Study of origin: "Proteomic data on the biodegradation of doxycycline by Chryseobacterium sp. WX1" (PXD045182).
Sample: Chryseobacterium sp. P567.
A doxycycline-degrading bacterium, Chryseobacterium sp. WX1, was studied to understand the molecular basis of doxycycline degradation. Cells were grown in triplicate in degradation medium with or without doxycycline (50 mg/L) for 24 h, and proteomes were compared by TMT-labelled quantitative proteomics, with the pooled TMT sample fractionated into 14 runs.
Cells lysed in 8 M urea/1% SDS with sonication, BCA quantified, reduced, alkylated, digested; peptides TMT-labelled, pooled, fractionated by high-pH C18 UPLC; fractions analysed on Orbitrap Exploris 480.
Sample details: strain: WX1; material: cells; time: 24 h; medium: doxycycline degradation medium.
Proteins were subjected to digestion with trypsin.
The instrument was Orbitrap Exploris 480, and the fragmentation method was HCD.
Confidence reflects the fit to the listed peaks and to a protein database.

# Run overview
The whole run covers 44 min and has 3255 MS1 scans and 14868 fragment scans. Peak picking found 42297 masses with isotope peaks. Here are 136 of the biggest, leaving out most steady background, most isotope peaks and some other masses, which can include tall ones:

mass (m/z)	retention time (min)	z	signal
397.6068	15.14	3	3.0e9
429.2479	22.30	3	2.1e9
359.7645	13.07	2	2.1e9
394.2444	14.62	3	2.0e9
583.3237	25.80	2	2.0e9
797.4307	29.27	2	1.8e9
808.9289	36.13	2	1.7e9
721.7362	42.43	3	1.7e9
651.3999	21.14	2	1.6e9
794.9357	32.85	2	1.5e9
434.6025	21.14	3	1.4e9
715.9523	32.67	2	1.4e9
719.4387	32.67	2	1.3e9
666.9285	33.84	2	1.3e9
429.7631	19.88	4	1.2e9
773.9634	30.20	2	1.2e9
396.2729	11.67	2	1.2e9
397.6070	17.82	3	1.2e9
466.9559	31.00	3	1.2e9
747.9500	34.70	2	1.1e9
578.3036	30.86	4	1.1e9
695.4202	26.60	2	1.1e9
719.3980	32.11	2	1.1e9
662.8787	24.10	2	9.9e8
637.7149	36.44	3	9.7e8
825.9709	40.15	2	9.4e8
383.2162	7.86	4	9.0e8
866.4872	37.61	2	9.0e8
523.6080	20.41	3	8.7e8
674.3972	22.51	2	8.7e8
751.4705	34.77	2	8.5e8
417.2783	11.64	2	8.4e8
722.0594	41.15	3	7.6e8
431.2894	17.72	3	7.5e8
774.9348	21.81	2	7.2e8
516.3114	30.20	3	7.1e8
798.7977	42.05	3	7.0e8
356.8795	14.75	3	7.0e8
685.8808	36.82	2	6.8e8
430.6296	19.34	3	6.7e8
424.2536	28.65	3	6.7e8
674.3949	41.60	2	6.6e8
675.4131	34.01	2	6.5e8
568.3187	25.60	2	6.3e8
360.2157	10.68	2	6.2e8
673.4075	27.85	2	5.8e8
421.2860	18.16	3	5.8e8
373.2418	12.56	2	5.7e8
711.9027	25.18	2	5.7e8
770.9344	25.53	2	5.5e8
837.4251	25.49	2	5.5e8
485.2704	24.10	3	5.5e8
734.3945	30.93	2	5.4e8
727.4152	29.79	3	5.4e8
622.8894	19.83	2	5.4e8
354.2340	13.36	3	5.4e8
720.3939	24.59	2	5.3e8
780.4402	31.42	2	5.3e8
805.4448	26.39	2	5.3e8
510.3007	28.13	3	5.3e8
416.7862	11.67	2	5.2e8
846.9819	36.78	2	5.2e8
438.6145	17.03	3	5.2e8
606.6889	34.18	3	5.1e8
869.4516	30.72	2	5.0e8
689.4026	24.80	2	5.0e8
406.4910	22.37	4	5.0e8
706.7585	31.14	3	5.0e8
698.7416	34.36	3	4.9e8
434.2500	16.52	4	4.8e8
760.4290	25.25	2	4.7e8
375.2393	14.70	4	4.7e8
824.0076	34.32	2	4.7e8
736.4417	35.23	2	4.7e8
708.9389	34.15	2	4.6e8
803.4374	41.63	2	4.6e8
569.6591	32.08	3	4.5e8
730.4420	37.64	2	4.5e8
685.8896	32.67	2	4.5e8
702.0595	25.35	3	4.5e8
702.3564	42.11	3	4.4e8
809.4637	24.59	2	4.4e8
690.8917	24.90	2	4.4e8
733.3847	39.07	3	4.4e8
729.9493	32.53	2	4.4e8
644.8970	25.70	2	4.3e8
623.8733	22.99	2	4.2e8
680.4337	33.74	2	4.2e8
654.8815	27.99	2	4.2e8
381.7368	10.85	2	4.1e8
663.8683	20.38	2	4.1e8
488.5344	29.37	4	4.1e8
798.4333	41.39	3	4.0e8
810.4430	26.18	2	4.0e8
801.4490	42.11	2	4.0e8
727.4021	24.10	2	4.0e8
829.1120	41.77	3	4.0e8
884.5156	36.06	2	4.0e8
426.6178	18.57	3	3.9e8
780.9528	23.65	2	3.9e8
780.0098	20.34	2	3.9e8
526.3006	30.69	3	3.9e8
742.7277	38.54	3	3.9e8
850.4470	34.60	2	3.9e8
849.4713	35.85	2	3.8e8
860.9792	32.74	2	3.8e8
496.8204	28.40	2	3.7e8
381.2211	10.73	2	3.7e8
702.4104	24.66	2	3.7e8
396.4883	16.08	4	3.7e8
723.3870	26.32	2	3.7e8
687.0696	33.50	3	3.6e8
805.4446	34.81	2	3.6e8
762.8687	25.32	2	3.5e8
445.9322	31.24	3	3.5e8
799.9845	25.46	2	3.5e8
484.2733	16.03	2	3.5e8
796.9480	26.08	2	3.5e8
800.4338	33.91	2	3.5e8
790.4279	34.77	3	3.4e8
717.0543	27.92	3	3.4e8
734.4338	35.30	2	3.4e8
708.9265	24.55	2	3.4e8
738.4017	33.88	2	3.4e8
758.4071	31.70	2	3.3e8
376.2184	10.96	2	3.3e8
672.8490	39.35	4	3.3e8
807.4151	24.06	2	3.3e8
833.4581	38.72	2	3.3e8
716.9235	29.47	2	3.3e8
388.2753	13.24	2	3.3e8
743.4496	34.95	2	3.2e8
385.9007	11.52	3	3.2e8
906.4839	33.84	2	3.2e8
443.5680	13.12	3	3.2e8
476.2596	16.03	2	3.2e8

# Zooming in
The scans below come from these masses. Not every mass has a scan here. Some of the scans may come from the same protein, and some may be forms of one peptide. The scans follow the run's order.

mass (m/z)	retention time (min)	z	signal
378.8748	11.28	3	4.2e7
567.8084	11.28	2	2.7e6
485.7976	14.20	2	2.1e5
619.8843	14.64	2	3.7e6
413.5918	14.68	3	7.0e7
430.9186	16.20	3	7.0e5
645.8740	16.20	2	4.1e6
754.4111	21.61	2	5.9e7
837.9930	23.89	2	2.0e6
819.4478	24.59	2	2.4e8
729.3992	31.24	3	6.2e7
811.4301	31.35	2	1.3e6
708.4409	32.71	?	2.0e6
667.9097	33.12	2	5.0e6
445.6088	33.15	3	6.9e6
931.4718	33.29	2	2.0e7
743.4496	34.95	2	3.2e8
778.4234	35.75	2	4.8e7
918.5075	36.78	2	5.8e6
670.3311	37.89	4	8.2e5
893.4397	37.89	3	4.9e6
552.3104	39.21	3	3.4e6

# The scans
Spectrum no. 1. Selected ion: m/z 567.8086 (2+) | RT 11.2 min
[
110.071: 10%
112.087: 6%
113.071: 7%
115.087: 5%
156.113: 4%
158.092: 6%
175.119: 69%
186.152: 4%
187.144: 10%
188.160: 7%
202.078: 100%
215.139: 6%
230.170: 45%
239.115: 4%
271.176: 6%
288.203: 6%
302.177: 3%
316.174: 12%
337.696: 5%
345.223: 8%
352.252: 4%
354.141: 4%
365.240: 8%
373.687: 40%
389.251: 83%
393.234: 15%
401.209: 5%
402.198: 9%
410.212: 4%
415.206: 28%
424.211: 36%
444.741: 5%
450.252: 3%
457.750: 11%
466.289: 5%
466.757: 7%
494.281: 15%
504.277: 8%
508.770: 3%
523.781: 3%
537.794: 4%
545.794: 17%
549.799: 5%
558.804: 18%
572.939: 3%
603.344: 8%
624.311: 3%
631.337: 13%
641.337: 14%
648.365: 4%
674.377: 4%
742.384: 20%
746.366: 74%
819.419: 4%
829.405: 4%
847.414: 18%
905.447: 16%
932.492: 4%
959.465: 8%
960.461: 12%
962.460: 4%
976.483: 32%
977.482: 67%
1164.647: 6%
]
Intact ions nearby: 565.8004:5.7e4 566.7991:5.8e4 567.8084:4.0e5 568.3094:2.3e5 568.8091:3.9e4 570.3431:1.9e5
Sequence: [+229.1629]-YTHDTIR (99%)
From: Bifunctional aconitate hydratase 2/2-methylisocitrate dehydratase (EU348_13130, A0A411DP37, Chryseobacterium indologenes)
Assignments: 110.071 = imm(H), 112.087 = imm(R-NH3), 158.092 = y1-NH3, 175.119 = y1, 187.144 = internal TI-CO, 215.139 = internal TI, 230.170 = tag ion, 239.115 = internal TH, 271.176 = y2-NH3, 288.203 = y2, 354.141 = internal THD, 365.240 = a1, 373.687 = b4 2+, 389.251 = y3, 393.234 = b1, 415.206 = b5-H2O 2+, 424.211 = b5 2+, 466.289 = a2, 494.281 = b2, 504.277 = y4, 558.804 = prec-H2O 2+, 603.344 = a3, 624.311 = y5-NH3, 631.337 = b3, 641.337 = y5, 742.384 = y6, 746.366 = b4, 819.419 = a5, 829.405 = b5-H2O, 847.414 = b5

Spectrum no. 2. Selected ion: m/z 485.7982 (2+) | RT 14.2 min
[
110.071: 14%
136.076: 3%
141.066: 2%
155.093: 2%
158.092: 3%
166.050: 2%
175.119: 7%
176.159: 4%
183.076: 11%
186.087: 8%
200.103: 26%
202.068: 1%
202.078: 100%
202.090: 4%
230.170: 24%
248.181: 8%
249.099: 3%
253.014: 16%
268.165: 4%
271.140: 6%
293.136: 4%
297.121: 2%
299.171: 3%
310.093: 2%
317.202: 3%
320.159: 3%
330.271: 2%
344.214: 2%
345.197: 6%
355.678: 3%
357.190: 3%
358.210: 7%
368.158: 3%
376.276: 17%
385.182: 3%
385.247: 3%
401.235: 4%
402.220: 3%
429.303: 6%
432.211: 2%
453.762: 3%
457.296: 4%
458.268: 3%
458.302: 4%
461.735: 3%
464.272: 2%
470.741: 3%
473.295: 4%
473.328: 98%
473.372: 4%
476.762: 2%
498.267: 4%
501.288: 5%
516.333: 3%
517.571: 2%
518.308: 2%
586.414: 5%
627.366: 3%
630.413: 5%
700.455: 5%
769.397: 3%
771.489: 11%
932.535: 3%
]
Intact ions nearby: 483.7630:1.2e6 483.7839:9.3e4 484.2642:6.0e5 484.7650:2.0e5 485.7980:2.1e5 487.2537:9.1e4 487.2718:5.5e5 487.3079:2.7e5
Sequence: AQANIPK[+229.1629] (98%)
From: Bifunctional aconitate hydratase 2/2-methylisocitrate dehydratase (EU348_13130, A0A411DP37, Chryseobacterium indologenes)
Assignments: 183.076 = b2-NH3, 200.103 = b2, 230.170 = tag ion, 271.140 = b3, 299.171 = internal ANI, 357.190 = a4, 368.158 = b4-NH3, 376.276 = y1, 385.182 = b4, 473.328 = y2, 498.267 = b5, 586.414 = y3, 700.455 = y4, 771.489 = y5

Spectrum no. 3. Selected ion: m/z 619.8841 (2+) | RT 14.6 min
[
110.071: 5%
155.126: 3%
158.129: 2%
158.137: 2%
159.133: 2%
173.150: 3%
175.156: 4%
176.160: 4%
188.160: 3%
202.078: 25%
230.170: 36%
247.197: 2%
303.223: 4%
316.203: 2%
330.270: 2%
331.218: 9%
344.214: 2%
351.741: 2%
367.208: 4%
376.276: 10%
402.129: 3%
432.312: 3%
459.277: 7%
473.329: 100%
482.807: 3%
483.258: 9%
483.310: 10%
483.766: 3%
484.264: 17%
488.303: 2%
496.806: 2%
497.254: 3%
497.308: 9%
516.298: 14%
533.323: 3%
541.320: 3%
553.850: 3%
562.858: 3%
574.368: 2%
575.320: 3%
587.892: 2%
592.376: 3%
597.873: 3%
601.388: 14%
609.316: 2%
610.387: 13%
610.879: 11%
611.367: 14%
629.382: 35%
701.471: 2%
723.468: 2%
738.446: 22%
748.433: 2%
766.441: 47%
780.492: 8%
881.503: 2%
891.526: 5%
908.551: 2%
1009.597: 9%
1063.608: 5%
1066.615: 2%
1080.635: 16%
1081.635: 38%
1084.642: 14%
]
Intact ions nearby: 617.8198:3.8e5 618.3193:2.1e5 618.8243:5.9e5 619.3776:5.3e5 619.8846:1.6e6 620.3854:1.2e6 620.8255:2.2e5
Sequence: [+229.1629]-TQGLHPK[+229.1629] (99%)
From: Bifunctional aconitate hydratase 2/2-methylisocitrate dehydratase (EU348_13130, A0A411DP37, Chryseobacterium indologenes)
Assignments: 110.071 = imm(H), 230.170 = tag ion, 303.223 = a1, 331.218 = b1, 376.276 = y1, 459.277 = b2, 473.329 = y2, 488.303 = a3, 516.298 = b3, 592.376 = y3-H2O, 601.388 = a4, 610.387 = y3, 610.879 = prec-H2O 2+, 611.367 = prec-NH3 2+, 629.382 = b4, 723.468 = y4, 738.446 = a5, 748.433 = b5-H2O, 766.441 = b5, 780.492 = y5, 891.526 = y6-NH3, 908.551 = y6

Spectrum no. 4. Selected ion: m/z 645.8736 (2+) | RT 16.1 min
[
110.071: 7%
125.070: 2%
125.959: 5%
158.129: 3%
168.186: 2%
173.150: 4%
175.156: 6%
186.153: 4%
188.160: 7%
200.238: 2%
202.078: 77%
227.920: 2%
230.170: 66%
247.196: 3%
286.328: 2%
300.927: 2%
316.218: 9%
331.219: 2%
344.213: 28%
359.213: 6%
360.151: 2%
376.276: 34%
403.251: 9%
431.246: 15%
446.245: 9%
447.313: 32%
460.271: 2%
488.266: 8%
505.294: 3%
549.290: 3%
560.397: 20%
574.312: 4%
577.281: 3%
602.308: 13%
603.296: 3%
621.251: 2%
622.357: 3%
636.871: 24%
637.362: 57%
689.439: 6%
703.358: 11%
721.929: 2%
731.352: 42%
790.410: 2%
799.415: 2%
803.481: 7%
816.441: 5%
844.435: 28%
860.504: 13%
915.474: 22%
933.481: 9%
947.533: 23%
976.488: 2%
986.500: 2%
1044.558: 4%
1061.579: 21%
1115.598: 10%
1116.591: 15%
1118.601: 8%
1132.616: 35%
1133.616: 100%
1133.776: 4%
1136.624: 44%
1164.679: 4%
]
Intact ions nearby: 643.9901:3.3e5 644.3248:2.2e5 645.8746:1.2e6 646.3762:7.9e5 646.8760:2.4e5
Sequence: [+229.1629]-NSGNEIAK[+229.1629] (99%)
From: Bifunctional aconitate hydratase 2/2-methylisocitrate dehydratase (EU348_13130, A0A411DP37, Chryseobacterium indologenes)
Assignments: 230.170 = tag ion, 316.218 = a1, 344.213 = b1, 376.276 = y1, 403.251 = a2, 431.246 = b2, 447.313 = y2, 460.271 = a3, 488.266 = b3, 560.397 = y3, 574.312 = a4, 602.308 = b4, 636.871 = prec-H2O 2+, 637.362 = prec-NH3 2+, 689.439 = y4, 703.358 = a5, 731.352 = b5, 803.481 = y5, 816.441 = a6, 844.435 = b6, 860.504 = y6, 915.474 = b7, 947.533 = y7

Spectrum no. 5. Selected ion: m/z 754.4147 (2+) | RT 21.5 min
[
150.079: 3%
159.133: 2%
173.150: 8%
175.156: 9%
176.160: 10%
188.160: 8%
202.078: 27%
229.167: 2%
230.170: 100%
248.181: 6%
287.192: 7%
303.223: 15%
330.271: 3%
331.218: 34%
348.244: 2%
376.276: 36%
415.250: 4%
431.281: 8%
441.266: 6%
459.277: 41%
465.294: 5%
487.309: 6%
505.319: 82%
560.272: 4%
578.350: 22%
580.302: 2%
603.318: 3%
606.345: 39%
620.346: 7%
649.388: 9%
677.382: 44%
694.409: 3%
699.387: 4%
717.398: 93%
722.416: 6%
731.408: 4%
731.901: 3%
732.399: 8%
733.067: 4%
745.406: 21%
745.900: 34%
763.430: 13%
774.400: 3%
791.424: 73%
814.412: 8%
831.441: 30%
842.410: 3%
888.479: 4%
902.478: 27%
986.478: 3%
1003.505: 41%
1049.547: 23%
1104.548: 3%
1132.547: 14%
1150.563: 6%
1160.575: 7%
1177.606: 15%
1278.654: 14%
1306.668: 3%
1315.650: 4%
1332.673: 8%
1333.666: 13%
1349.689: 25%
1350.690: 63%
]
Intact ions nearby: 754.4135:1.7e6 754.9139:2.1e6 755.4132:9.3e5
Sequence: [+229.1629]-TQFANPDEK[+229.1629] (99%)
From: N-acetyl-alpha-D-glucosaminyl L-malate synthase BshA (bshA, A0A5R9PMK5, Chryseobacterium indologenes)
Assignments: 230.170 = tag ion, 303.223 = a1, 331.218 = b1, 376.276 = y1, 431.281 = a2, 441.266 = b2-H2O, 459.277 = b2, 487.309 = y2-H2O, 505.319 = y2, 578.350 = a3, 580.302 = y8-H2O 2+, 603.318 = y3-NH3, 606.345 = b3, 620.346 = y3, 649.388 = a4, 677.382 = b4, 699.387 = y4-H2O, 717.398 = y4, 745.406 = prec-H2O 2+, 745.900 = prec-NH3 2+, 763.430 = a5, 774.400 = b5-NH3, 791.424 = b5, 814.412 = y5-NH3, 831.441 = y5, 888.479 = b6, 902.478 = y6, 986.478 = b7-NH3, 1003.505 = b7, 1049.547 = y7, 1104.548 = a8, 1132.547 = b8, 1160.575 = y8-NH3, 1177.606 = y8

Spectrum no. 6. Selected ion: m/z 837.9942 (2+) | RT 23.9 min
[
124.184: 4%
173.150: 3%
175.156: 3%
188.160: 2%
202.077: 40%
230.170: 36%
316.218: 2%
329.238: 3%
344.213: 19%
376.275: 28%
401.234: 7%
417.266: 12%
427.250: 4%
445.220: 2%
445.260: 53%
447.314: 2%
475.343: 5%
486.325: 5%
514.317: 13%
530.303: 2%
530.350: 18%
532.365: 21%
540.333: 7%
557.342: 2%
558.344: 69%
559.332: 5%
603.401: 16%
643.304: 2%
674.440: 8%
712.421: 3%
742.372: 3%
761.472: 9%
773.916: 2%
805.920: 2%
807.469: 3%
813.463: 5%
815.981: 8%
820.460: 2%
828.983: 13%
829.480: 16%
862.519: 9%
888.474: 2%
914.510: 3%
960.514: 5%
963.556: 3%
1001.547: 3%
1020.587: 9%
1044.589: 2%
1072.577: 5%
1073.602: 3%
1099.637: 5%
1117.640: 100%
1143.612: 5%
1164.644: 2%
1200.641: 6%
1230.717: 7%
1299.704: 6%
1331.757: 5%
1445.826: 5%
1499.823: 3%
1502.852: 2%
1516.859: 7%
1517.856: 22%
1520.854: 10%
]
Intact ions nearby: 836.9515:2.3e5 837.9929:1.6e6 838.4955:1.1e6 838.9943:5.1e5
Sequence: [+229.1629]-NTLPGTTSAAGVK[+229.1629] (99%)
From: Bifunctional aconitate hydratase 2/2-methylisocitrate dehydratase (EU348_13130, A0A411DP37, Chryseobacterium indologenes)
Assignments: 230.170 = tag ion, 316.218 = a1, 344.213 = b1, 376.275 = y1, 417.266 = a2, 427.250 = b2-H2O, 445.260 = b2, 475.343 = y2, 530.350 = a3, 532.365 = y3, 540.333 = b3-H2O, 558.344 = b3, 603.401 = y4, 674.440 = y5, 712.421 = b5, 761.472 = y6, 813.463 = b6, 828.983 = prec-H2O 2+, 829.480 = prec-NH3 2+, 862.519 = y7, 914.510 = b7, 963.556 = y8, 1001.547 = b8, 1020.587 = y9, 1044.589 = a9, 1072.577 = b9, 1099.637 = y10-H2O, 1117.640 = y10, 1143.612 = b10, 1200.641 = b11, 1230.717 = y11, 1299.704 = b12

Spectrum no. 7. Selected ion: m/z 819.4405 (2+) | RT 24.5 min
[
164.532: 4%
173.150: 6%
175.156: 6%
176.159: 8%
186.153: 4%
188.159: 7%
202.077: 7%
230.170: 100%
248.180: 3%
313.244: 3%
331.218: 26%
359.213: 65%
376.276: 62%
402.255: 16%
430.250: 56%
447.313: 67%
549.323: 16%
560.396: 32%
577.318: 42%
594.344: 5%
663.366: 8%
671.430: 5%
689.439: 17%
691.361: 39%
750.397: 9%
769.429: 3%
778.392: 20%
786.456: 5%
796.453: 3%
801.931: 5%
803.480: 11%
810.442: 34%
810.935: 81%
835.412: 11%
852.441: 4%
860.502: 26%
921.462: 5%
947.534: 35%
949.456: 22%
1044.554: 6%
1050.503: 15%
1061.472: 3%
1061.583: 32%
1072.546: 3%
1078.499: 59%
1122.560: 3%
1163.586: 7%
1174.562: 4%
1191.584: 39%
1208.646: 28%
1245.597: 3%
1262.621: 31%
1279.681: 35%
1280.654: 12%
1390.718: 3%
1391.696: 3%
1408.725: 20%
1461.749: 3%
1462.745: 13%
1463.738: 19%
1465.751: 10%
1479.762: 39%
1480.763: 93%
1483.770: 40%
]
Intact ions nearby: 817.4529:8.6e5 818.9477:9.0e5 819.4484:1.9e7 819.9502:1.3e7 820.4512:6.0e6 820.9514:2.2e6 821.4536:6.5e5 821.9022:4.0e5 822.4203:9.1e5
Against scan 4, the neutral mass is about 347.13 Da heavier. Shared peaks include that scan's y1, y2, y3, y4, y5, y6 and y7. Shifted by that mass: scan 4's b1 to 691.361 (b4 here), b2 to 778.392 (b5 here), b3 to 835.412 (b6 here), b4 to 949.456 (b7 here), b5 to 1078.499 (b8 here).
Sequence: [+229.1629]-EAFNSGNEIAK[+229.1629] (90%)
From: Bifunctional aconitate hydratase 2/2-methylisocitrate dehydratase (EU348_13130, A0A411DP37, Chryseobacterium indologenes)
Assignments: 230.170 = tag ion, 331.218 = a1, 359.213 = b1, 376.276 = y1, 402.255 = a2, 430.250 = b2, 447.313 = y2, 549.323 = a3, 560.396 = y3, 577.318 = b3, 663.366 = a4, 671.430 = y4-H2O, 689.439 = y4, 691.361 = b4, 750.397 = a5, 778.392 = b5, 786.456 = y5-NH3, 803.480 = y5, 810.442 = prec-H2O 2+, 810.935 = prec-NH3 2+, 835.412 = b6, 860.502 = y6, 921.462 = a7, 947.534 = y7, 949.456 = b7, 1044.554 = y8-NH3, 1050.503 = a8, 1061.472 = b8-NH3, 1061.583 = y8, 1078.499 = b8, 1163.586 = a9, 1174.562 = b9-NH3, 1191.584 = b9, 1208.646 = y9, 1245.597 = b10-NH3, 1262.621 = b10, 1279.681 = y10

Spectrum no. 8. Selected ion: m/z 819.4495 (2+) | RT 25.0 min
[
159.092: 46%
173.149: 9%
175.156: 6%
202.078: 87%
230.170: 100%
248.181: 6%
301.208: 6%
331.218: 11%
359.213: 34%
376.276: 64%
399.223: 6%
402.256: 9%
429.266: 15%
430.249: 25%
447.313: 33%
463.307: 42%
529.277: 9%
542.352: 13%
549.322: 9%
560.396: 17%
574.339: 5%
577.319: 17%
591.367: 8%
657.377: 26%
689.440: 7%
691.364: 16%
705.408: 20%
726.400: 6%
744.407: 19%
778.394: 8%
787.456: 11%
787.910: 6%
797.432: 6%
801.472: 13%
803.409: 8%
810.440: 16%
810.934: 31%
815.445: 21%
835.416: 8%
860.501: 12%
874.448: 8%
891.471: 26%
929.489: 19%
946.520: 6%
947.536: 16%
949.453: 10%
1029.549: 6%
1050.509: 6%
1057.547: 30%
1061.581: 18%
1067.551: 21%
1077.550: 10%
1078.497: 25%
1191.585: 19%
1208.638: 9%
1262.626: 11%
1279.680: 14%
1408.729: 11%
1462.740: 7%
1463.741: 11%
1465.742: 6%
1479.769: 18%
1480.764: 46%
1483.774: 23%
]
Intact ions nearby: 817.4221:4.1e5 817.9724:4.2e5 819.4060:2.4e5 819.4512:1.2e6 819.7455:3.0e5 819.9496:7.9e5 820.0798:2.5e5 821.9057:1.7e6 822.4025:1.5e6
Same precursor as scan 7 and at about the same time. The peaks in common include scan 7's y2, y3, y4, y6, y7, y8, y9 and y10.
Sequence: [+229.1629]-EAFNSGNEIAK[+229.1629] (99%)
From: Bifunctional aconitate hydratase 2/2-methylisocitrate dehydratase (EU348_13130, A0A411DP37, Chryseobacterium indologenes)
Assignments: 230.170 = tag ion, 331.218 = a1, 359.213 = b1, 376.276 = y1, 402.256 = a2, 430.249 = b2, 447.313 = y2, 549.322 = a3, 560.396 = y3, 577.319 = b3, 689.440 = y4, 691.364 = b4, 778.394 = b5, 810.440 = prec-H2O 2+, 810.934 = prec-NH3 2+, 835.416 = b6, 860.501 = y6, 947.536 = y7, 949.453 = b7, 1050.509 = a8, 1061.581 = y8, 1078.497 = b8, 1191.585 = b9, 1208.638 = y9, 1262.626 = b10, 1279.680 = y10

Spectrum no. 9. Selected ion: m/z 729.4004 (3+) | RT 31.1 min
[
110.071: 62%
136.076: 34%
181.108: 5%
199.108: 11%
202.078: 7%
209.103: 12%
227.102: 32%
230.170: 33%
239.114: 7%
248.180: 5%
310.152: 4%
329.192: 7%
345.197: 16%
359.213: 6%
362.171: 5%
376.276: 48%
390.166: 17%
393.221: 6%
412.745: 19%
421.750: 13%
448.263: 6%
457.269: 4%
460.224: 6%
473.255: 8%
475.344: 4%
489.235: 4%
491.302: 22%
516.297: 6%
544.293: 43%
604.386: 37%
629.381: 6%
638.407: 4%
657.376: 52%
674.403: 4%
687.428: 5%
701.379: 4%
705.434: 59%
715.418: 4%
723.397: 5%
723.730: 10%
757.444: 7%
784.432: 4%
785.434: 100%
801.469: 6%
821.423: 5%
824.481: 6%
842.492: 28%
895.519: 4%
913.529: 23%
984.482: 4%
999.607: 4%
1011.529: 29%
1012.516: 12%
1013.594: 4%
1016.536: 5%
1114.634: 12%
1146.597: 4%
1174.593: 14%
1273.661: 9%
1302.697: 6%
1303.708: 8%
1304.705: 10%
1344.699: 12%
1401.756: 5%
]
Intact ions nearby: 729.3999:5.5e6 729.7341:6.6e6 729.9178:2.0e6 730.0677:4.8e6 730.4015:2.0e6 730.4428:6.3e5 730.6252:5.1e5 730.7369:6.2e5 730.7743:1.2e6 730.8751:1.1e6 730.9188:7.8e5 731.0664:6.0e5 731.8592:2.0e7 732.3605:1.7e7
Sequence: [+229.1629]-ENAIQPEYVAHTLDK[+229.1629] (99%)
From: Ubiquinone-dependent pyruvate dehydrogenase (EU348_13655, A0A411DP70, Chryseobacterium indologenes)
Assignments: 110.071 = imm(H), 136.076 = imm(Y), 181.108 = internal AH-CO, 199.108 = internal PE-CO, 209.103 = internal AH, 227.102 = internal PE, 230.170 = tag ion, 239.114 = internal HT, 310.152 = internal AHT, 359.213 = b1, 376.276 = y1, 390.166 = internal PEY, 412.745 = y5-H2O 2+, 421.750 = y5 2+, 448.263 = y6-H2O 2+, 457.269 = y6 2+, 473.255 = b2, 489.235 = internal PEYV, 491.302 = y2, 516.297 = a3, 544.293 = b3, 604.386 = y3, 629.381 = a4, 657.376 = b4, 687.428 = y4-H2O, 701.379 = y10 2+, 705.434 = y4, 723.397 = prec-H2O 3+, 723.730 = prec-NH3 3+, 757.444 = a5, 785.434 = b5, 824.481 = y5-H2O, 842.492 = y5, 895.519 = y6-H2O, 913.529 = y6, 1011.529 = b7, 1146.597 = a8, 1174.593 = b8, 1273.661 = b9, 1304.705 = y9, 1344.699 = b10, 1401.756 = y10

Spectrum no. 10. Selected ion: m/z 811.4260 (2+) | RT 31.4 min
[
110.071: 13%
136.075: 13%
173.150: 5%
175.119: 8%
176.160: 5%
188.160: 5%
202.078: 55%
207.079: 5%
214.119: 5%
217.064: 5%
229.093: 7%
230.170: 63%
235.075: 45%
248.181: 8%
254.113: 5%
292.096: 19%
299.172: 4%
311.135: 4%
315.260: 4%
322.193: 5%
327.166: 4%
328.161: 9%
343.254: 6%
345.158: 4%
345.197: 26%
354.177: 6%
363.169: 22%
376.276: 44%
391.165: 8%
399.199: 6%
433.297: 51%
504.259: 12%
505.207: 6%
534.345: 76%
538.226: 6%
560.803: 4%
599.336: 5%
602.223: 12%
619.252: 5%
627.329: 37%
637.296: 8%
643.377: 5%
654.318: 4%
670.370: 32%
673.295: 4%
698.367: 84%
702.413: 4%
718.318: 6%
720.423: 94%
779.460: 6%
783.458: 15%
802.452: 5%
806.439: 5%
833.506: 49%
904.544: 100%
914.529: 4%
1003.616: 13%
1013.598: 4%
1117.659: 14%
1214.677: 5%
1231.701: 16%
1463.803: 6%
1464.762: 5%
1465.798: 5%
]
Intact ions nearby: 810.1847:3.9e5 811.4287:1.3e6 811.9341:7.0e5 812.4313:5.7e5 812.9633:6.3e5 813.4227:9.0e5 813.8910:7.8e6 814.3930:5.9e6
Sequence: M[+15.9949]SGVNNVALWTGK[+229.1629] (90%)
From: Bifunctional aconitate hydratase 2/2-methylisocitrate dehydratase (EU348_13130, A0A411DP37, Chryseobacterium indologenes)
Assignments: 207.079 = a2, 214.119 = internal VN, 217.064 = b2-H2O, 229.093 = internal NN, 230.170 = tag ion, 235.075 = b2, 292.096 = b3, 327.166 = b4-CH4SO, 328.161 = internal VNN, 345.158 = internal WTG, 363.169 = a4, 376.276 = y1, 391.165 = b4, 399.199 = internal NNVA, 433.297 = y2, 505.207 = b5, 534.345 = y3, 602.223 = b6-NH3, 619.252 = b6, 654.318 = b7-CH4SO, 702.413 = y4-H2O, 718.318 = b7, 720.423 = y4, 833.506 = y5, 904.544 = y6, 1003.616 = y7, 1117.659 = y8, 1214.677 = y9-NH3, 1231.701 = y9

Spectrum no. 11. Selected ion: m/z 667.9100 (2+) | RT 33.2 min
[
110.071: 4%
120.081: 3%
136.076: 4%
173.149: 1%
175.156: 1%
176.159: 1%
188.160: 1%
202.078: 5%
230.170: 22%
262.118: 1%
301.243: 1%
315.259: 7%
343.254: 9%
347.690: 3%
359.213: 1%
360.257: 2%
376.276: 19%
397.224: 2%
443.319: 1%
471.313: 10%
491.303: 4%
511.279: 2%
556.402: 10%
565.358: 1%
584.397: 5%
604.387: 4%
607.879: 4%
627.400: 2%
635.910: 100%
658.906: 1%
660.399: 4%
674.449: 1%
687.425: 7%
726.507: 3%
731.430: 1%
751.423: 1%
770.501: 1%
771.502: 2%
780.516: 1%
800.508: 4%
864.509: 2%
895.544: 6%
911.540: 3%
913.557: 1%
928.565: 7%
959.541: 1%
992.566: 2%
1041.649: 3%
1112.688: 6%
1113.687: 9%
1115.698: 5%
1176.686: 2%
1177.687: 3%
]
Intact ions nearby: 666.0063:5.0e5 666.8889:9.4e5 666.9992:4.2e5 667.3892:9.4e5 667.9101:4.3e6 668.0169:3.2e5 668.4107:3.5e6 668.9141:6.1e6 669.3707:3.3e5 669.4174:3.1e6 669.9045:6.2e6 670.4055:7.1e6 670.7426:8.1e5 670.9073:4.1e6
Sequence: [+229.1629]-IQIM[+15.9949]IDK[+229.1629] (99%)
From: Bifunctional aconitate hydratase 2/2-methylisocitrate dehydratase (EU348_13130, A0A411DP37, Chryseobacterium indologenes)
Assignments: 230.170 = tag ion, 315.259 = a1, 343.254 = b1, 376.276 = y1, 443.319 = a2, 471.313 = b2, 491.303 = y2, 556.402 = a3, 584.397 = b3, 604.387 = y3, 635.910 = prec-CH4SO 2+, 658.906 = prec-H2O 2+, 687.425 = y4-CH4SO, 731.430 = b4, 751.423 = y4, 780.516 = b5-CH4SO, 800.508 = y5-CH4SO, 864.509 = y5, 895.544 = b6-CH4SO, 928.565 = y6-CH4SO, 959.541 = b6, 992.566 = y6

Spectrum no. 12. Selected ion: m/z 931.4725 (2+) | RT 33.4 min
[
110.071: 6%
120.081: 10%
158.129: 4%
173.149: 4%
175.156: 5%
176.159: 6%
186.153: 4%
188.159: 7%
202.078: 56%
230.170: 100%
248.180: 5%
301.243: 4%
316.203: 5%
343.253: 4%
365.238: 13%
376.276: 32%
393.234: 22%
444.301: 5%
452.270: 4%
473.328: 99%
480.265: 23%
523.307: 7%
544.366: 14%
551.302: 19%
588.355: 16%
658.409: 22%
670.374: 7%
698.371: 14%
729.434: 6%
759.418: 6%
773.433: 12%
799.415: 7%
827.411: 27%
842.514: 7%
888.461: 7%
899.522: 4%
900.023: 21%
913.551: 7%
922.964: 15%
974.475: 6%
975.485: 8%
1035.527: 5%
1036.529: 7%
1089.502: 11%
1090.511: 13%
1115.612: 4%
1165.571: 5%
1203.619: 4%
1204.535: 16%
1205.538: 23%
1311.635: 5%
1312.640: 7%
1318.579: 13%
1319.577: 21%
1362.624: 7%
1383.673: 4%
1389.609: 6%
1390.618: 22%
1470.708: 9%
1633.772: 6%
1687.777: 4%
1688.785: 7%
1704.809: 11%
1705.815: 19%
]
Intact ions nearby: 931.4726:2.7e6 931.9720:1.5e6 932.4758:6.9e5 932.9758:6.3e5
Sequence: no confident match

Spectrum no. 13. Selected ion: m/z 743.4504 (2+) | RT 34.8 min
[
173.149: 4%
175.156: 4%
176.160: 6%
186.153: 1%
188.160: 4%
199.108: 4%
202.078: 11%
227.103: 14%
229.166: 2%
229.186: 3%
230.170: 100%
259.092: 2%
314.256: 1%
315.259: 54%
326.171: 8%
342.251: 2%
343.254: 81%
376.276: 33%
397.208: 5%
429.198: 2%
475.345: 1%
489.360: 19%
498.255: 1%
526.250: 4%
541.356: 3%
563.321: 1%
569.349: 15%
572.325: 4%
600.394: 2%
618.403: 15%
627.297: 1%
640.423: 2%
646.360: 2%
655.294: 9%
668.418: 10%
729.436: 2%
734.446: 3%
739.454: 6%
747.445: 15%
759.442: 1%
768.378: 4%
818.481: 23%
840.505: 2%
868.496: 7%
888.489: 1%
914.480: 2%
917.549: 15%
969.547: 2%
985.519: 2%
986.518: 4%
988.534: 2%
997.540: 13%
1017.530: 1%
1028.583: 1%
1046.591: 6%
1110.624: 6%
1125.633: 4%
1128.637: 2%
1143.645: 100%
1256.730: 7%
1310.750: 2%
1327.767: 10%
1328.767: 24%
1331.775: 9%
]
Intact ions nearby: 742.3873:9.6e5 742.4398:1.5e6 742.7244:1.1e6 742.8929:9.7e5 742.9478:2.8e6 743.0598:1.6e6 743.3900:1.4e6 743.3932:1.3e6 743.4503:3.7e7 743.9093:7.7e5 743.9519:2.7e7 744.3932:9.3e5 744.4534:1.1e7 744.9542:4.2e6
Sequence: [+229.1629]-LPEVAEEIK[+229.1629] (99%)
From: Bifunctional aconitate hydratase 2/2-methylisocitrate dehydratase (EU348_13130, A0A411DP37, Chryseobacterium indologenes)
Assignments: 199.108 = internal PE-CO, 227.103 = internal PE, 230.170 = tag ion, 259.092 = internal EE, 315.259 = a1, 326.171 = internal PEV, 343.254 = b1, 376.276 = y1, 397.208 = internal PEVA, 429.198 = internal EVAE, 489.360 = y2, 526.250 = internal PEVAE, 541.356 = a3, 563.321 = y8-H2O 2+, 569.349 = b3, 572.325 = y8 2+, 600.394 = y3-H2O, 618.403 = y3, 640.423 = a4, 655.294 = internal PEVAEE, 668.418 = b4, 729.436 = y4-H2O, 734.446 = prec-H2O 2+, 739.454 = b5, 747.445 = y4, 818.481 = y5, 840.505 = a6, 868.496 = b6, 917.549 = y6, 969.547 = a7, 997.540 = b7, 1028.583 = y7-H2O, 1046.591 = y7, 1110.624 = b8, 1125.633 = y8-H2O, 1143.645 = y8

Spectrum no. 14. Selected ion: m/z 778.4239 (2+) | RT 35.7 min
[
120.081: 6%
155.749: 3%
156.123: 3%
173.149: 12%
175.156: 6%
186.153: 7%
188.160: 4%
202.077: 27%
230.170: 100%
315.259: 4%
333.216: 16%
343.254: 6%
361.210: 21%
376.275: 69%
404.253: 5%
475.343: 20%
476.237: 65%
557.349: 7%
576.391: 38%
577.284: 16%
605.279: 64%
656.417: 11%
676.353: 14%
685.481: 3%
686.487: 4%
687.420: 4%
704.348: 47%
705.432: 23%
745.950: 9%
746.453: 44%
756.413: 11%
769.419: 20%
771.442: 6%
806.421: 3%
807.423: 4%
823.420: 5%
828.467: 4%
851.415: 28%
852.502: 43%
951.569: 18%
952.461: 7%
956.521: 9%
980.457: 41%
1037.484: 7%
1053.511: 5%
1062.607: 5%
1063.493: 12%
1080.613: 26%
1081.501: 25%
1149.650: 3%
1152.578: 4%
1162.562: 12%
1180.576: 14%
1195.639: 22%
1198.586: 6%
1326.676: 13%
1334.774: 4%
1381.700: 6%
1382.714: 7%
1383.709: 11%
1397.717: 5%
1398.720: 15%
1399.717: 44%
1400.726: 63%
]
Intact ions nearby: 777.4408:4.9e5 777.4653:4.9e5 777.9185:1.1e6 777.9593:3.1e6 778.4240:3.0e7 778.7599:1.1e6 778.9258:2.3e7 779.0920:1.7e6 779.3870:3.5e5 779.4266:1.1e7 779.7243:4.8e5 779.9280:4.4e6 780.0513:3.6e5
Sequence: [+229.1629]-MDEVFETVK[+229.1629] (99%)
From: Ubiquinone-dependent pyruvate dehydrogenase (EU348_13655, A0A411DP70, Chryseobacterium indologenes)
Assignments: 120.081 = imm(F), 230.170 = tag ion, 333.216 = a1, 361.210 = b1, 376.275 = y1, 475.343 = y2, 476.237 = b2, 576.391 = y3, 577.284 = a3, 605.279 = b3, 676.353 = a4, 687.420 = y4-H2O, 704.348 = b4, 705.432 = y4, 769.419 = prec-H2O 2+, 823.420 = a5, 851.415 = b5, 852.502 = y5, 951.569 = y6, 952.461 = a6, 980.457 = b6, 1053.511 = a7, 1062.607 = y7-H2O, 1063.493 = b7-H2O, 1080.613 = y7, 1081.501 = b7, 1152.578 = a8, 1162.562 = b8-H2O, 1180.576 = b8, 1195.639 = y8

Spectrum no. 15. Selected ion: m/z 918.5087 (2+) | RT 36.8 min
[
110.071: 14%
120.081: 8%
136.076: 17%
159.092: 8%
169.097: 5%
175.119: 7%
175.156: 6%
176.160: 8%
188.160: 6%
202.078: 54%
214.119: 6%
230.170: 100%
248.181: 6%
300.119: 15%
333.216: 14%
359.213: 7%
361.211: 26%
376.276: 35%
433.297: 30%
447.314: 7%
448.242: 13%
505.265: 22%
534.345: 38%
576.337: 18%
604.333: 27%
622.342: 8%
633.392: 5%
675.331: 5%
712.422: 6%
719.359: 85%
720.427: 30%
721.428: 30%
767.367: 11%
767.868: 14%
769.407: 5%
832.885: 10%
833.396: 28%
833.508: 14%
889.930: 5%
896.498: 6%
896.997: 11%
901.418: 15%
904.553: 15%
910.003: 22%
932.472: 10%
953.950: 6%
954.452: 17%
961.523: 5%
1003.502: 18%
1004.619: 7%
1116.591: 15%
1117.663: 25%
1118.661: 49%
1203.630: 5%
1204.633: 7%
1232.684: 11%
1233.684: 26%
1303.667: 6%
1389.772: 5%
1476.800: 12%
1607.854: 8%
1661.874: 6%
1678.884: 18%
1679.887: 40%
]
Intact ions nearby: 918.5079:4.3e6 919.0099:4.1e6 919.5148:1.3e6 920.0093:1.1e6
Compared with scan 10, the neutral mass is about 214.17 Da heavier. The peaks in common include scan 10's y1, y2, y3, y4, y5, y6 and y8. Moved by the same mass: scan 10's b5 to 719.359, b7 to 932.472.
Sequence: [+229.1629]-MSGVN[+0.9840]NVALWTGK[+229.1629] (99%)
From: Bifunctional aconitate hydratase 2/2-methylisocitrate dehydratase (EU348_13130, A0A411DP37, Chryseobacterium indologenes)
Assignments: 159.092 = imm(W), 214.119 = internal NV, 230.170 = tag ion, 333.216 = a1, 361.211 = b1, 376.276 = y1, 433.297 = y2, 448.242 = b2, 505.265 = b3, 534.345 = y3, 576.337 = a4, 604.333 = b4, 719.359 = b5, 720.427 = y4, 833.396 = b6, 833.508 = y5, 904.553 = y6, 910.003 = prec-NH3 2+, 932.472 = b7, 1003.502 = b8, 1116.591 = b9, 1117.663 = y8, 1232.684 = y9

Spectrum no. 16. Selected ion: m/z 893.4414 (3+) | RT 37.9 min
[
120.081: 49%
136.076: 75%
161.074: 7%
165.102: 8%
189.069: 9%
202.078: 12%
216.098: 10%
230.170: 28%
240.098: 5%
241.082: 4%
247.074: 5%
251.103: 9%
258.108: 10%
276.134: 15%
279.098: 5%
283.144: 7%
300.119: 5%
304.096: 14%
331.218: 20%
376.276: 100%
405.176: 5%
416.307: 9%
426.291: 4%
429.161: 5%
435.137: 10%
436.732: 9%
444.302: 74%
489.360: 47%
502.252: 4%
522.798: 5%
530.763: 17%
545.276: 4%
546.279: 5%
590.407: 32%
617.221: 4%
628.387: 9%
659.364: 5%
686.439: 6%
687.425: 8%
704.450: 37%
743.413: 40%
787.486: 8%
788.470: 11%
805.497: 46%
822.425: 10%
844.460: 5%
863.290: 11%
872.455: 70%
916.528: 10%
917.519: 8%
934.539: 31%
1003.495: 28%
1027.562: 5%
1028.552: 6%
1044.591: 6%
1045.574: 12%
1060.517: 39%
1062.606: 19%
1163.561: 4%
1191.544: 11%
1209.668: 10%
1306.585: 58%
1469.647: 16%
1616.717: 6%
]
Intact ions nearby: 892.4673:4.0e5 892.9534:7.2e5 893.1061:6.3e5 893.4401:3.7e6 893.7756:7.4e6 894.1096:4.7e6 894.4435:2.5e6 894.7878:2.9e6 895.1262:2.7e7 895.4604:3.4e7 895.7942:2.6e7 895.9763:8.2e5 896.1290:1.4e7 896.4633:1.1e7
Sequence: [+229.1629]-TIPSDEMGMDYFQETNTIK[+229.1629] (99%)
From: Ubiquinone-dependent pyruvate dehydrogenase (EU348_13655, A0A411DP70, Chryseobacterium indologenes)
Assignments: 120.081 = imm(F), 136.076 = imm(Y), 161.074 = internal MG-CO, 189.069 = internal MG, 216.098 = internal TN, 230.170 = tag ion, 240.098 = internal QE-H2O, 247.074 = internal MD, 251.103 = internal DY-CO, 258.108 = internal QE, 276.134 = internal FQ, 279.098 = internal DY, 300.119 = internal PSD, 304.096 = internal GMD, 331.218 = b1, 376.276 = y1, 405.176 = internal FQE, 416.307 = a2, 426.291 = b2-H2O, 429.161 = internal PSDE, 435.137 = internal MGMD, 444.302 = b2, 489.360 = y2, 522.798 = y7-H2O 2+, 590.407 = y3, 617.221 = internal PSDEMG, 628.387 = b4, 686.439 = y4-H2O, 687.425 = y4-NH3, 704.450 = y4, 743.413 = b5, 787.486 = y5-H2O, 788.470 = y5-NH3, 805.497 = y5, 844.460 = a6, 872.455 = b6, 916.528 = y6-H2O, 917.519 = y6-NH3, 934.539 = y6, 1003.495 = b7, 1044.591 = y7-H2O, 1045.574 = y7-NH3, 1060.517 = b8, 1062.606 = y7, 1209.668 = y8, 1306.585 = b10, 1469.647 = b11, 1616.717 = b12

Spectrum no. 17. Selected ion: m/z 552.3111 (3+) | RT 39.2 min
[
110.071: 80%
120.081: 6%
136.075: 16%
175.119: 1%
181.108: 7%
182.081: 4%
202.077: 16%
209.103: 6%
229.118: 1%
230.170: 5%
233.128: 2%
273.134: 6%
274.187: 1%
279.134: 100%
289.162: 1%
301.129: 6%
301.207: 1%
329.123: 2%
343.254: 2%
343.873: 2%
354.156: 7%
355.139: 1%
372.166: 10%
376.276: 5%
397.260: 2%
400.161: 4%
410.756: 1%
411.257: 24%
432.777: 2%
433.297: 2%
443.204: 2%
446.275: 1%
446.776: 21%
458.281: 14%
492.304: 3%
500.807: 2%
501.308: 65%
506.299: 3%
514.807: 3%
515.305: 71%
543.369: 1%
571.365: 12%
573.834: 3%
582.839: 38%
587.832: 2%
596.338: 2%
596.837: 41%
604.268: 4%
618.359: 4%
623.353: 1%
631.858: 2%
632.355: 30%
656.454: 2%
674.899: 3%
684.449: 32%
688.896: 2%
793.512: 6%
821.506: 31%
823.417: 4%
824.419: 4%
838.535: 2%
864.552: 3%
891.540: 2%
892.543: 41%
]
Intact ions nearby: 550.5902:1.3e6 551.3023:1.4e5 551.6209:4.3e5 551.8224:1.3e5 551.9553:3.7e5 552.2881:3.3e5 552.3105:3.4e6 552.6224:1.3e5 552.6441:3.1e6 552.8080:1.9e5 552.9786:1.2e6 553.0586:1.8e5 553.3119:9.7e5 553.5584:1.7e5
Sequence: [+229.1629]-LDLLHAHYAIPY (99%)
From: N-acetyl-alpha-D-glucosaminyl L-malate synthase BshA (bshA, A0A5R9PMK5, Chryseobacterium indologenes)
Assignments: 110.071 = imm(H), 136.075 = imm(Y), 181.108 = internal HA-CO, 182.081 = y1, 209.103 = internal HA, 229.118 = internal DL, 230.170 = tag ion, 273.134 = internal HY-CO, 279.134 = y2, 301.129 = internal HY, 343.254 = b1, 372.166 = internal AHY, 411.257 = b5 2+, 443.204 = internal AHYA, 446.776 = b6 2+, 458.281 = b2, 506.299 = b7-H2O 2+, 515.305 = b7 2+, 543.369 = a3, 571.365 = b3, 587.832 = b8-H2O 2+, 596.837 = b8 2+, 623.353 = b9-H2O 2+, 632.355 = b9 2+, 656.454 = a4, 684.449 = b4, 688.896 = b10 2+, 793.512 = a5, 821.506 = b5, 864.552 = a6, 892.543 = b6

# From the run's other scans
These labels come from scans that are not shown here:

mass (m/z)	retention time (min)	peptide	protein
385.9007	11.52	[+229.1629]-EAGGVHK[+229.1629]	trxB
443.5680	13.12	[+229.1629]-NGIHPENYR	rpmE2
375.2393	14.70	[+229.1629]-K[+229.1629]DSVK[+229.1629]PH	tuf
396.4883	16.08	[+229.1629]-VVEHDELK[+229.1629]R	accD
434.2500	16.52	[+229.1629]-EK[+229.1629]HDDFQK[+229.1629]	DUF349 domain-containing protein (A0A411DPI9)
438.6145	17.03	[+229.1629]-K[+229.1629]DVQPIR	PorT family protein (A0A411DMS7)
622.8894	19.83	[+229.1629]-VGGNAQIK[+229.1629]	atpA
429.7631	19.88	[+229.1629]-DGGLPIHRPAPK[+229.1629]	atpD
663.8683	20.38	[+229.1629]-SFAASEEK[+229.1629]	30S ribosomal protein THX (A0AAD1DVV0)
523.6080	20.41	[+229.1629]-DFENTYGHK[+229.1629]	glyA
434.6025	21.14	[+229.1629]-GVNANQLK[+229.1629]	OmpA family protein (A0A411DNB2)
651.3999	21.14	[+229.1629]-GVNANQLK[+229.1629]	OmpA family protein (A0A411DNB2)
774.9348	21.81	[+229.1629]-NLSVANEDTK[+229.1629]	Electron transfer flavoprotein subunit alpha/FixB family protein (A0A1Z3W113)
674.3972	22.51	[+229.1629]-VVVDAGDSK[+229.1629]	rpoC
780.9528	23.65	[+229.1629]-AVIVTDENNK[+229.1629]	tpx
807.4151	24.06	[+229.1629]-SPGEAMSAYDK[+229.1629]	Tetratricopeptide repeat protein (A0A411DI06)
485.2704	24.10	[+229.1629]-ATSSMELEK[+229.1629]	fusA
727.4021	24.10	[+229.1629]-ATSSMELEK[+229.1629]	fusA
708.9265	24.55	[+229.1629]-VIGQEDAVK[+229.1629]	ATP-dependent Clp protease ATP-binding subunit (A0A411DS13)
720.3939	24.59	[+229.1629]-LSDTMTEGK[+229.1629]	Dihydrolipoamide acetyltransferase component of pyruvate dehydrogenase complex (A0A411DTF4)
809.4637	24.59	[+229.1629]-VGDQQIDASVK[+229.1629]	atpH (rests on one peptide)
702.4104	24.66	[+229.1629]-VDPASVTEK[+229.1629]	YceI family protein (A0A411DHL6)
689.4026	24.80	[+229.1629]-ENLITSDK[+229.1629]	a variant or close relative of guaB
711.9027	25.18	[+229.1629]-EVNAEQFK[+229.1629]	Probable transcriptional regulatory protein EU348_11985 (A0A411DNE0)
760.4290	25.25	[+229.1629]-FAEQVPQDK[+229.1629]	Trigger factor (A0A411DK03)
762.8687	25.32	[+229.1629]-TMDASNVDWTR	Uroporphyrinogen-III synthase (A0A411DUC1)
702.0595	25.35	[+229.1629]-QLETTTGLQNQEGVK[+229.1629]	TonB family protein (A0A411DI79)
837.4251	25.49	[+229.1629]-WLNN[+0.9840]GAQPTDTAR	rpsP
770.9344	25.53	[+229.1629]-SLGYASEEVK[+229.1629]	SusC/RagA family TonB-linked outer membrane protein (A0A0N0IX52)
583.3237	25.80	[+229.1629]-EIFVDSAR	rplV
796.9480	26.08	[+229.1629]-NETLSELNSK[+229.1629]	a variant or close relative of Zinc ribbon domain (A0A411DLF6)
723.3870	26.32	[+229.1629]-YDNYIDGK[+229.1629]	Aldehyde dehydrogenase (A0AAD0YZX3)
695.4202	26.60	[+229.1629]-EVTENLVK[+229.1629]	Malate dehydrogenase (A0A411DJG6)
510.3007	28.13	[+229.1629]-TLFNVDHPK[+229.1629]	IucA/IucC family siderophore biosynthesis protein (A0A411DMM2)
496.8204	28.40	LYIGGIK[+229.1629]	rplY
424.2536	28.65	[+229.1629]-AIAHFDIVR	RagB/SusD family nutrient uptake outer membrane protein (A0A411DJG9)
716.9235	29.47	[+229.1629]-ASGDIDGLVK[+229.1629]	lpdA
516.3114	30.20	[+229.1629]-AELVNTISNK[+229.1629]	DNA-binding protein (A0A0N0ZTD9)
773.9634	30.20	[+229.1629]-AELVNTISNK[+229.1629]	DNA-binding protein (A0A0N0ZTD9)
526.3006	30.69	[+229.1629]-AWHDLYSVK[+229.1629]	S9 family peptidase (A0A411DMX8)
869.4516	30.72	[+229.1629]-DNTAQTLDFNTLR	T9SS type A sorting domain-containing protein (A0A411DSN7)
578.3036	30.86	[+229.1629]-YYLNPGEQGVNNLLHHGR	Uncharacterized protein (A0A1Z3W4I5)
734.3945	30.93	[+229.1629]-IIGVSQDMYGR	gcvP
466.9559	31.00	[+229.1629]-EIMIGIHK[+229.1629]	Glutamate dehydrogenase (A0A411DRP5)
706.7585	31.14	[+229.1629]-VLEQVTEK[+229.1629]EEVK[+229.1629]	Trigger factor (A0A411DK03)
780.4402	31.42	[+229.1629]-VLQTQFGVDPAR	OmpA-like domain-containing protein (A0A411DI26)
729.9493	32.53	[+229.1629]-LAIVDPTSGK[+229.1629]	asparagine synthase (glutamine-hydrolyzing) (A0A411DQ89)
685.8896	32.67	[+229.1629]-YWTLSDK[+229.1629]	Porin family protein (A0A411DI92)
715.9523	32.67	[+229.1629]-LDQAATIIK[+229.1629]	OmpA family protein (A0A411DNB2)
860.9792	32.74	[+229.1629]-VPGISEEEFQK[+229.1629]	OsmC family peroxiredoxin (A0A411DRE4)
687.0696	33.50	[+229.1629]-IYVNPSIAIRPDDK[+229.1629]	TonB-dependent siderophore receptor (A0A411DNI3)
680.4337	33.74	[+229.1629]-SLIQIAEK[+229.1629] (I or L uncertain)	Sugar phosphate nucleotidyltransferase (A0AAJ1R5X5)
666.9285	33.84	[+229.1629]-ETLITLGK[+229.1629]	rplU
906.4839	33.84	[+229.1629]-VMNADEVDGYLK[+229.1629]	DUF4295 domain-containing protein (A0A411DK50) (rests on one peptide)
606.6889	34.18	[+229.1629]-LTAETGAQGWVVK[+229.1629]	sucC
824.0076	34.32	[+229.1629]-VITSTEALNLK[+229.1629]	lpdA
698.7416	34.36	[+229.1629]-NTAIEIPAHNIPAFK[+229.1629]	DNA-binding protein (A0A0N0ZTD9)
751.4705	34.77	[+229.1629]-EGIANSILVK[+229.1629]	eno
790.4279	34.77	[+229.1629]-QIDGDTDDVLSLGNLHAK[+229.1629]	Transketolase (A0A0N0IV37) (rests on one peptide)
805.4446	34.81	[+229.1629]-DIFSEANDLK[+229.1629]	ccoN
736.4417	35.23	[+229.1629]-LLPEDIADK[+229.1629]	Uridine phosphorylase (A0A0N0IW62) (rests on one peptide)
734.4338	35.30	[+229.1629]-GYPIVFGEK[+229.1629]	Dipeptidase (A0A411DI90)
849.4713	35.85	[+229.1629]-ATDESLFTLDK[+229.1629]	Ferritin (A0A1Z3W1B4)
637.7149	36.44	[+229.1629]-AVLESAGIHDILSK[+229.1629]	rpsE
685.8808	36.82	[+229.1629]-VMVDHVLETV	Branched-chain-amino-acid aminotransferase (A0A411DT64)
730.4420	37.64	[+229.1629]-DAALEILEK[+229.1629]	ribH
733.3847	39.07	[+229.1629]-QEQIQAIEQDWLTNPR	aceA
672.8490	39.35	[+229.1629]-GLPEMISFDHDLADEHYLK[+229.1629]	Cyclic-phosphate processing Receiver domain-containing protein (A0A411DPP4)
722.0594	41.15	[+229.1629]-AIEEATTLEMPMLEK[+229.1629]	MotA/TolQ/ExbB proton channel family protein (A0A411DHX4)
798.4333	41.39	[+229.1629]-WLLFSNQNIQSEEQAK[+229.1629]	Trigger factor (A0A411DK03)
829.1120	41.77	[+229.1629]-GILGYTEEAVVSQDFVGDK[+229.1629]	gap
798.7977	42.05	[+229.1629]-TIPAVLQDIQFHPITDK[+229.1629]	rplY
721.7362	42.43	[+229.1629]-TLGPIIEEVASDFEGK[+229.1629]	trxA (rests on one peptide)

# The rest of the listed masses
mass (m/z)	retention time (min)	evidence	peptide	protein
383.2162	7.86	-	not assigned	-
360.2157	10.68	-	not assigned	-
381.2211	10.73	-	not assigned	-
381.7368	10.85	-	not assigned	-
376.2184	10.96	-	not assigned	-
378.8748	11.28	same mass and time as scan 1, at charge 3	[+229.1629]-YTHDTIR	Bifunctional aconitate hydratase 2/2-methylisocitrate dehydratase (A0A411DP37)
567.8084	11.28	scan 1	[+229.1629]-YTHDTIR	Bifunctional aconitate hydratase 2/2-methylisocitrate dehydratase (A0A411DP37)
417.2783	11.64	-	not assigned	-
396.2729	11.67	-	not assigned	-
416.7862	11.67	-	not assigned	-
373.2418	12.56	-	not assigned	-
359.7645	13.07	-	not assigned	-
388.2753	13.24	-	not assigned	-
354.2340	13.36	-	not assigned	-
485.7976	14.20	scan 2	AQANIPK[+229.1629]	Bifunctional aconitate hydratase 2/2-methylisocitrate dehydratase (A0A411DP37)
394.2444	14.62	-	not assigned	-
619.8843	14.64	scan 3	[+229.1629]-TQGLHPK[+229.1629]	Bifunctional aconitate hydratase 2/2-methylisocitrate dehydratase (A0A411DP37)
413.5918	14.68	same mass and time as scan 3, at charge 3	[+229.1629]-TQGLHPK[+229.1629]	Bifunctional aconitate hydratase 2/2-methylisocitrate dehydratase (A0A411DP37)
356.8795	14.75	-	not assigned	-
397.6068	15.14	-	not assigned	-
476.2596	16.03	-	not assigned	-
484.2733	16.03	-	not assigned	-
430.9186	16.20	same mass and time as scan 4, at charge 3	[+229.1629]-NSGNEIAK[+229.1629]	Bifunctional aconitate hydratase 2/2-methylisocitrate dehydratase (A0A411DP37)
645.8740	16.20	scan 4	[+229.1629]-NSGNEIAK[+229.1629]	Bifunctional aconitate hydratase 2/2-methylisocitrate dehydratase (A0A411DP37)
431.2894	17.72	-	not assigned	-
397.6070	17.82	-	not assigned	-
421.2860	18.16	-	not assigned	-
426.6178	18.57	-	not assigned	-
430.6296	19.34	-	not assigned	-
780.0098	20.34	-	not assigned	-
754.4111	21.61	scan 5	[+229.1629]-TQFANPDEK[+229.1629]	bshA
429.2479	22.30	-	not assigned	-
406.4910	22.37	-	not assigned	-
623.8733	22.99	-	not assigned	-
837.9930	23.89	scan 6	[+229.1629]-NTLPGTTSAAGVK[+229.1629]	Bifunctional aconitate hydratase 2/2-methylisocitrate dehydratase (A0A411DP37)
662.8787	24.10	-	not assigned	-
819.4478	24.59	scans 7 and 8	[+229.1629]-EAFNSGNEIAK[+229.1629]	Bifunctional aconitate hydratase 2/2-methylisocitrate dehydratase (A0A411DP37)
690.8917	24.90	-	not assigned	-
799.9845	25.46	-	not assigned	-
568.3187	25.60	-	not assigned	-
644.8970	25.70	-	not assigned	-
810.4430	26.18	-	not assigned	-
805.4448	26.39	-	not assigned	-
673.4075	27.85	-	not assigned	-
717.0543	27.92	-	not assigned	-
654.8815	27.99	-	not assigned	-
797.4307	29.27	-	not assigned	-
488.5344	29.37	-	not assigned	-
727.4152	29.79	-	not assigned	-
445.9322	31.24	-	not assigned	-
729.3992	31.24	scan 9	[+229.1629]-ENAIQPEYVAHTLDK[+229.1629]	Ubiquinone-dependent pyruvate dehydrogenase (A0A411DP70)
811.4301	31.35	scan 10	M[+15.9949]SGVNNVALWTGK[+229.1629]	Bifunctional aconitate hydratase 2/2-methylisocitrate dehydratase (A0A411DP37)
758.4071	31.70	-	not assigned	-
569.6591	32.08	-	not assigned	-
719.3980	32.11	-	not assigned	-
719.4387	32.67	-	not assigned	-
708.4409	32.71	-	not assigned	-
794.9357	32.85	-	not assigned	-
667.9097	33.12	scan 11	[+229.1629]-IQIM[+15.9949]IDK[+229.1629]	Bifunctional aconitate hydratase 2/2-methylisocitrate dehydratase (A0A411DP37)
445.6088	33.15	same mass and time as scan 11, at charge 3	[+229.1629]-IQIM[+15.9949]IDK[+229.1629]	Bifunctional aconitate hydratase 2/2-methylisocitrate dehydratase (A0A411DP37)
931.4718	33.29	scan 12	not assigned	-
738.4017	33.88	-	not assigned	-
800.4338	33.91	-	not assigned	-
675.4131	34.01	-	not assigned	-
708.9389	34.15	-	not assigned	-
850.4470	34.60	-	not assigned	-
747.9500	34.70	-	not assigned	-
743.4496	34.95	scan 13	[+229.1629]-LPEVAEEIK[+229.1629]	Bifunctional aconitate hydratase 2/2-methylisocitrate dehydratase (A0A411DP37)
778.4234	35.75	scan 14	[+229.1629]-MDEVFETVK[+229.1629]	Ubiquinone-dependent pyruvate dehydrogenase (A0A411DP70)
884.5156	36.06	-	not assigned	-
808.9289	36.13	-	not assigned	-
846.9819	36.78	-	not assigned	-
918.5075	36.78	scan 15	[+229.1629]-MSGVN[+0.9840]NVALWTGK[+229.1629]	Bifunctional aconitate hydratase 2/2-methylisocitrate dehydratase (A0A411DP37)
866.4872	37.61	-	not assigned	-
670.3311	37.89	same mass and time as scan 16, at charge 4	[+229.1629]-TIPSDEMGMDYFQETNTIK[+229.1629]	Ubiquinone-dependent pyruvate dehydrogenase (A0A411DP70)
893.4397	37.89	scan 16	[+229.1629]-TIPSDEMGMDYFQETNTIK[+229.1629]	Ubiquinone-dependent pyruvate dehydrogenase (A0A411DP70)
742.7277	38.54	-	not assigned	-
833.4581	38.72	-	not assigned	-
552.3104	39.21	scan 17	[+229.1629]-LDLLHAHYAIPY	bshA
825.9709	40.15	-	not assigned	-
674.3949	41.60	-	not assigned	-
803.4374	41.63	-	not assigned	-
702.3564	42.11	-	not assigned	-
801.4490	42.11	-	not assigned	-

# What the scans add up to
- Scans 1, 2, 3, 4, 6, 7, 8, 10, 11, 13 and 15: 9 peptides of Bifunctional aconitate hydratase 2/2-methylisocitrate dehydratase (EU348_13130, A0A411DP37, Chryseobacterium indologenes). These scans cover residues 16-22, 55-67, 140-150, 165-173, 245-257, 482-488, 656-662 and 731-737 of its 927 residues.
- Scans 5 and 17: 2 peptides of N-acetyl-alpha-D-glucosaminyl L-malate synthase BshA (bshA, A0A5R9PMK5, Chryseobacterium indologenes). These scans cover residues 85-96 and 190-198 of its 382 residues.
- Scans 9, 14 and 16: 3 peptides of Ubiquinone-dependent pyruvate dehydrogenase (EU348_13655, A0A411DP70, Chryseobacterium indologenes). These scans cover residues 99-117, 354-368 and 559-567 of its 577 residues.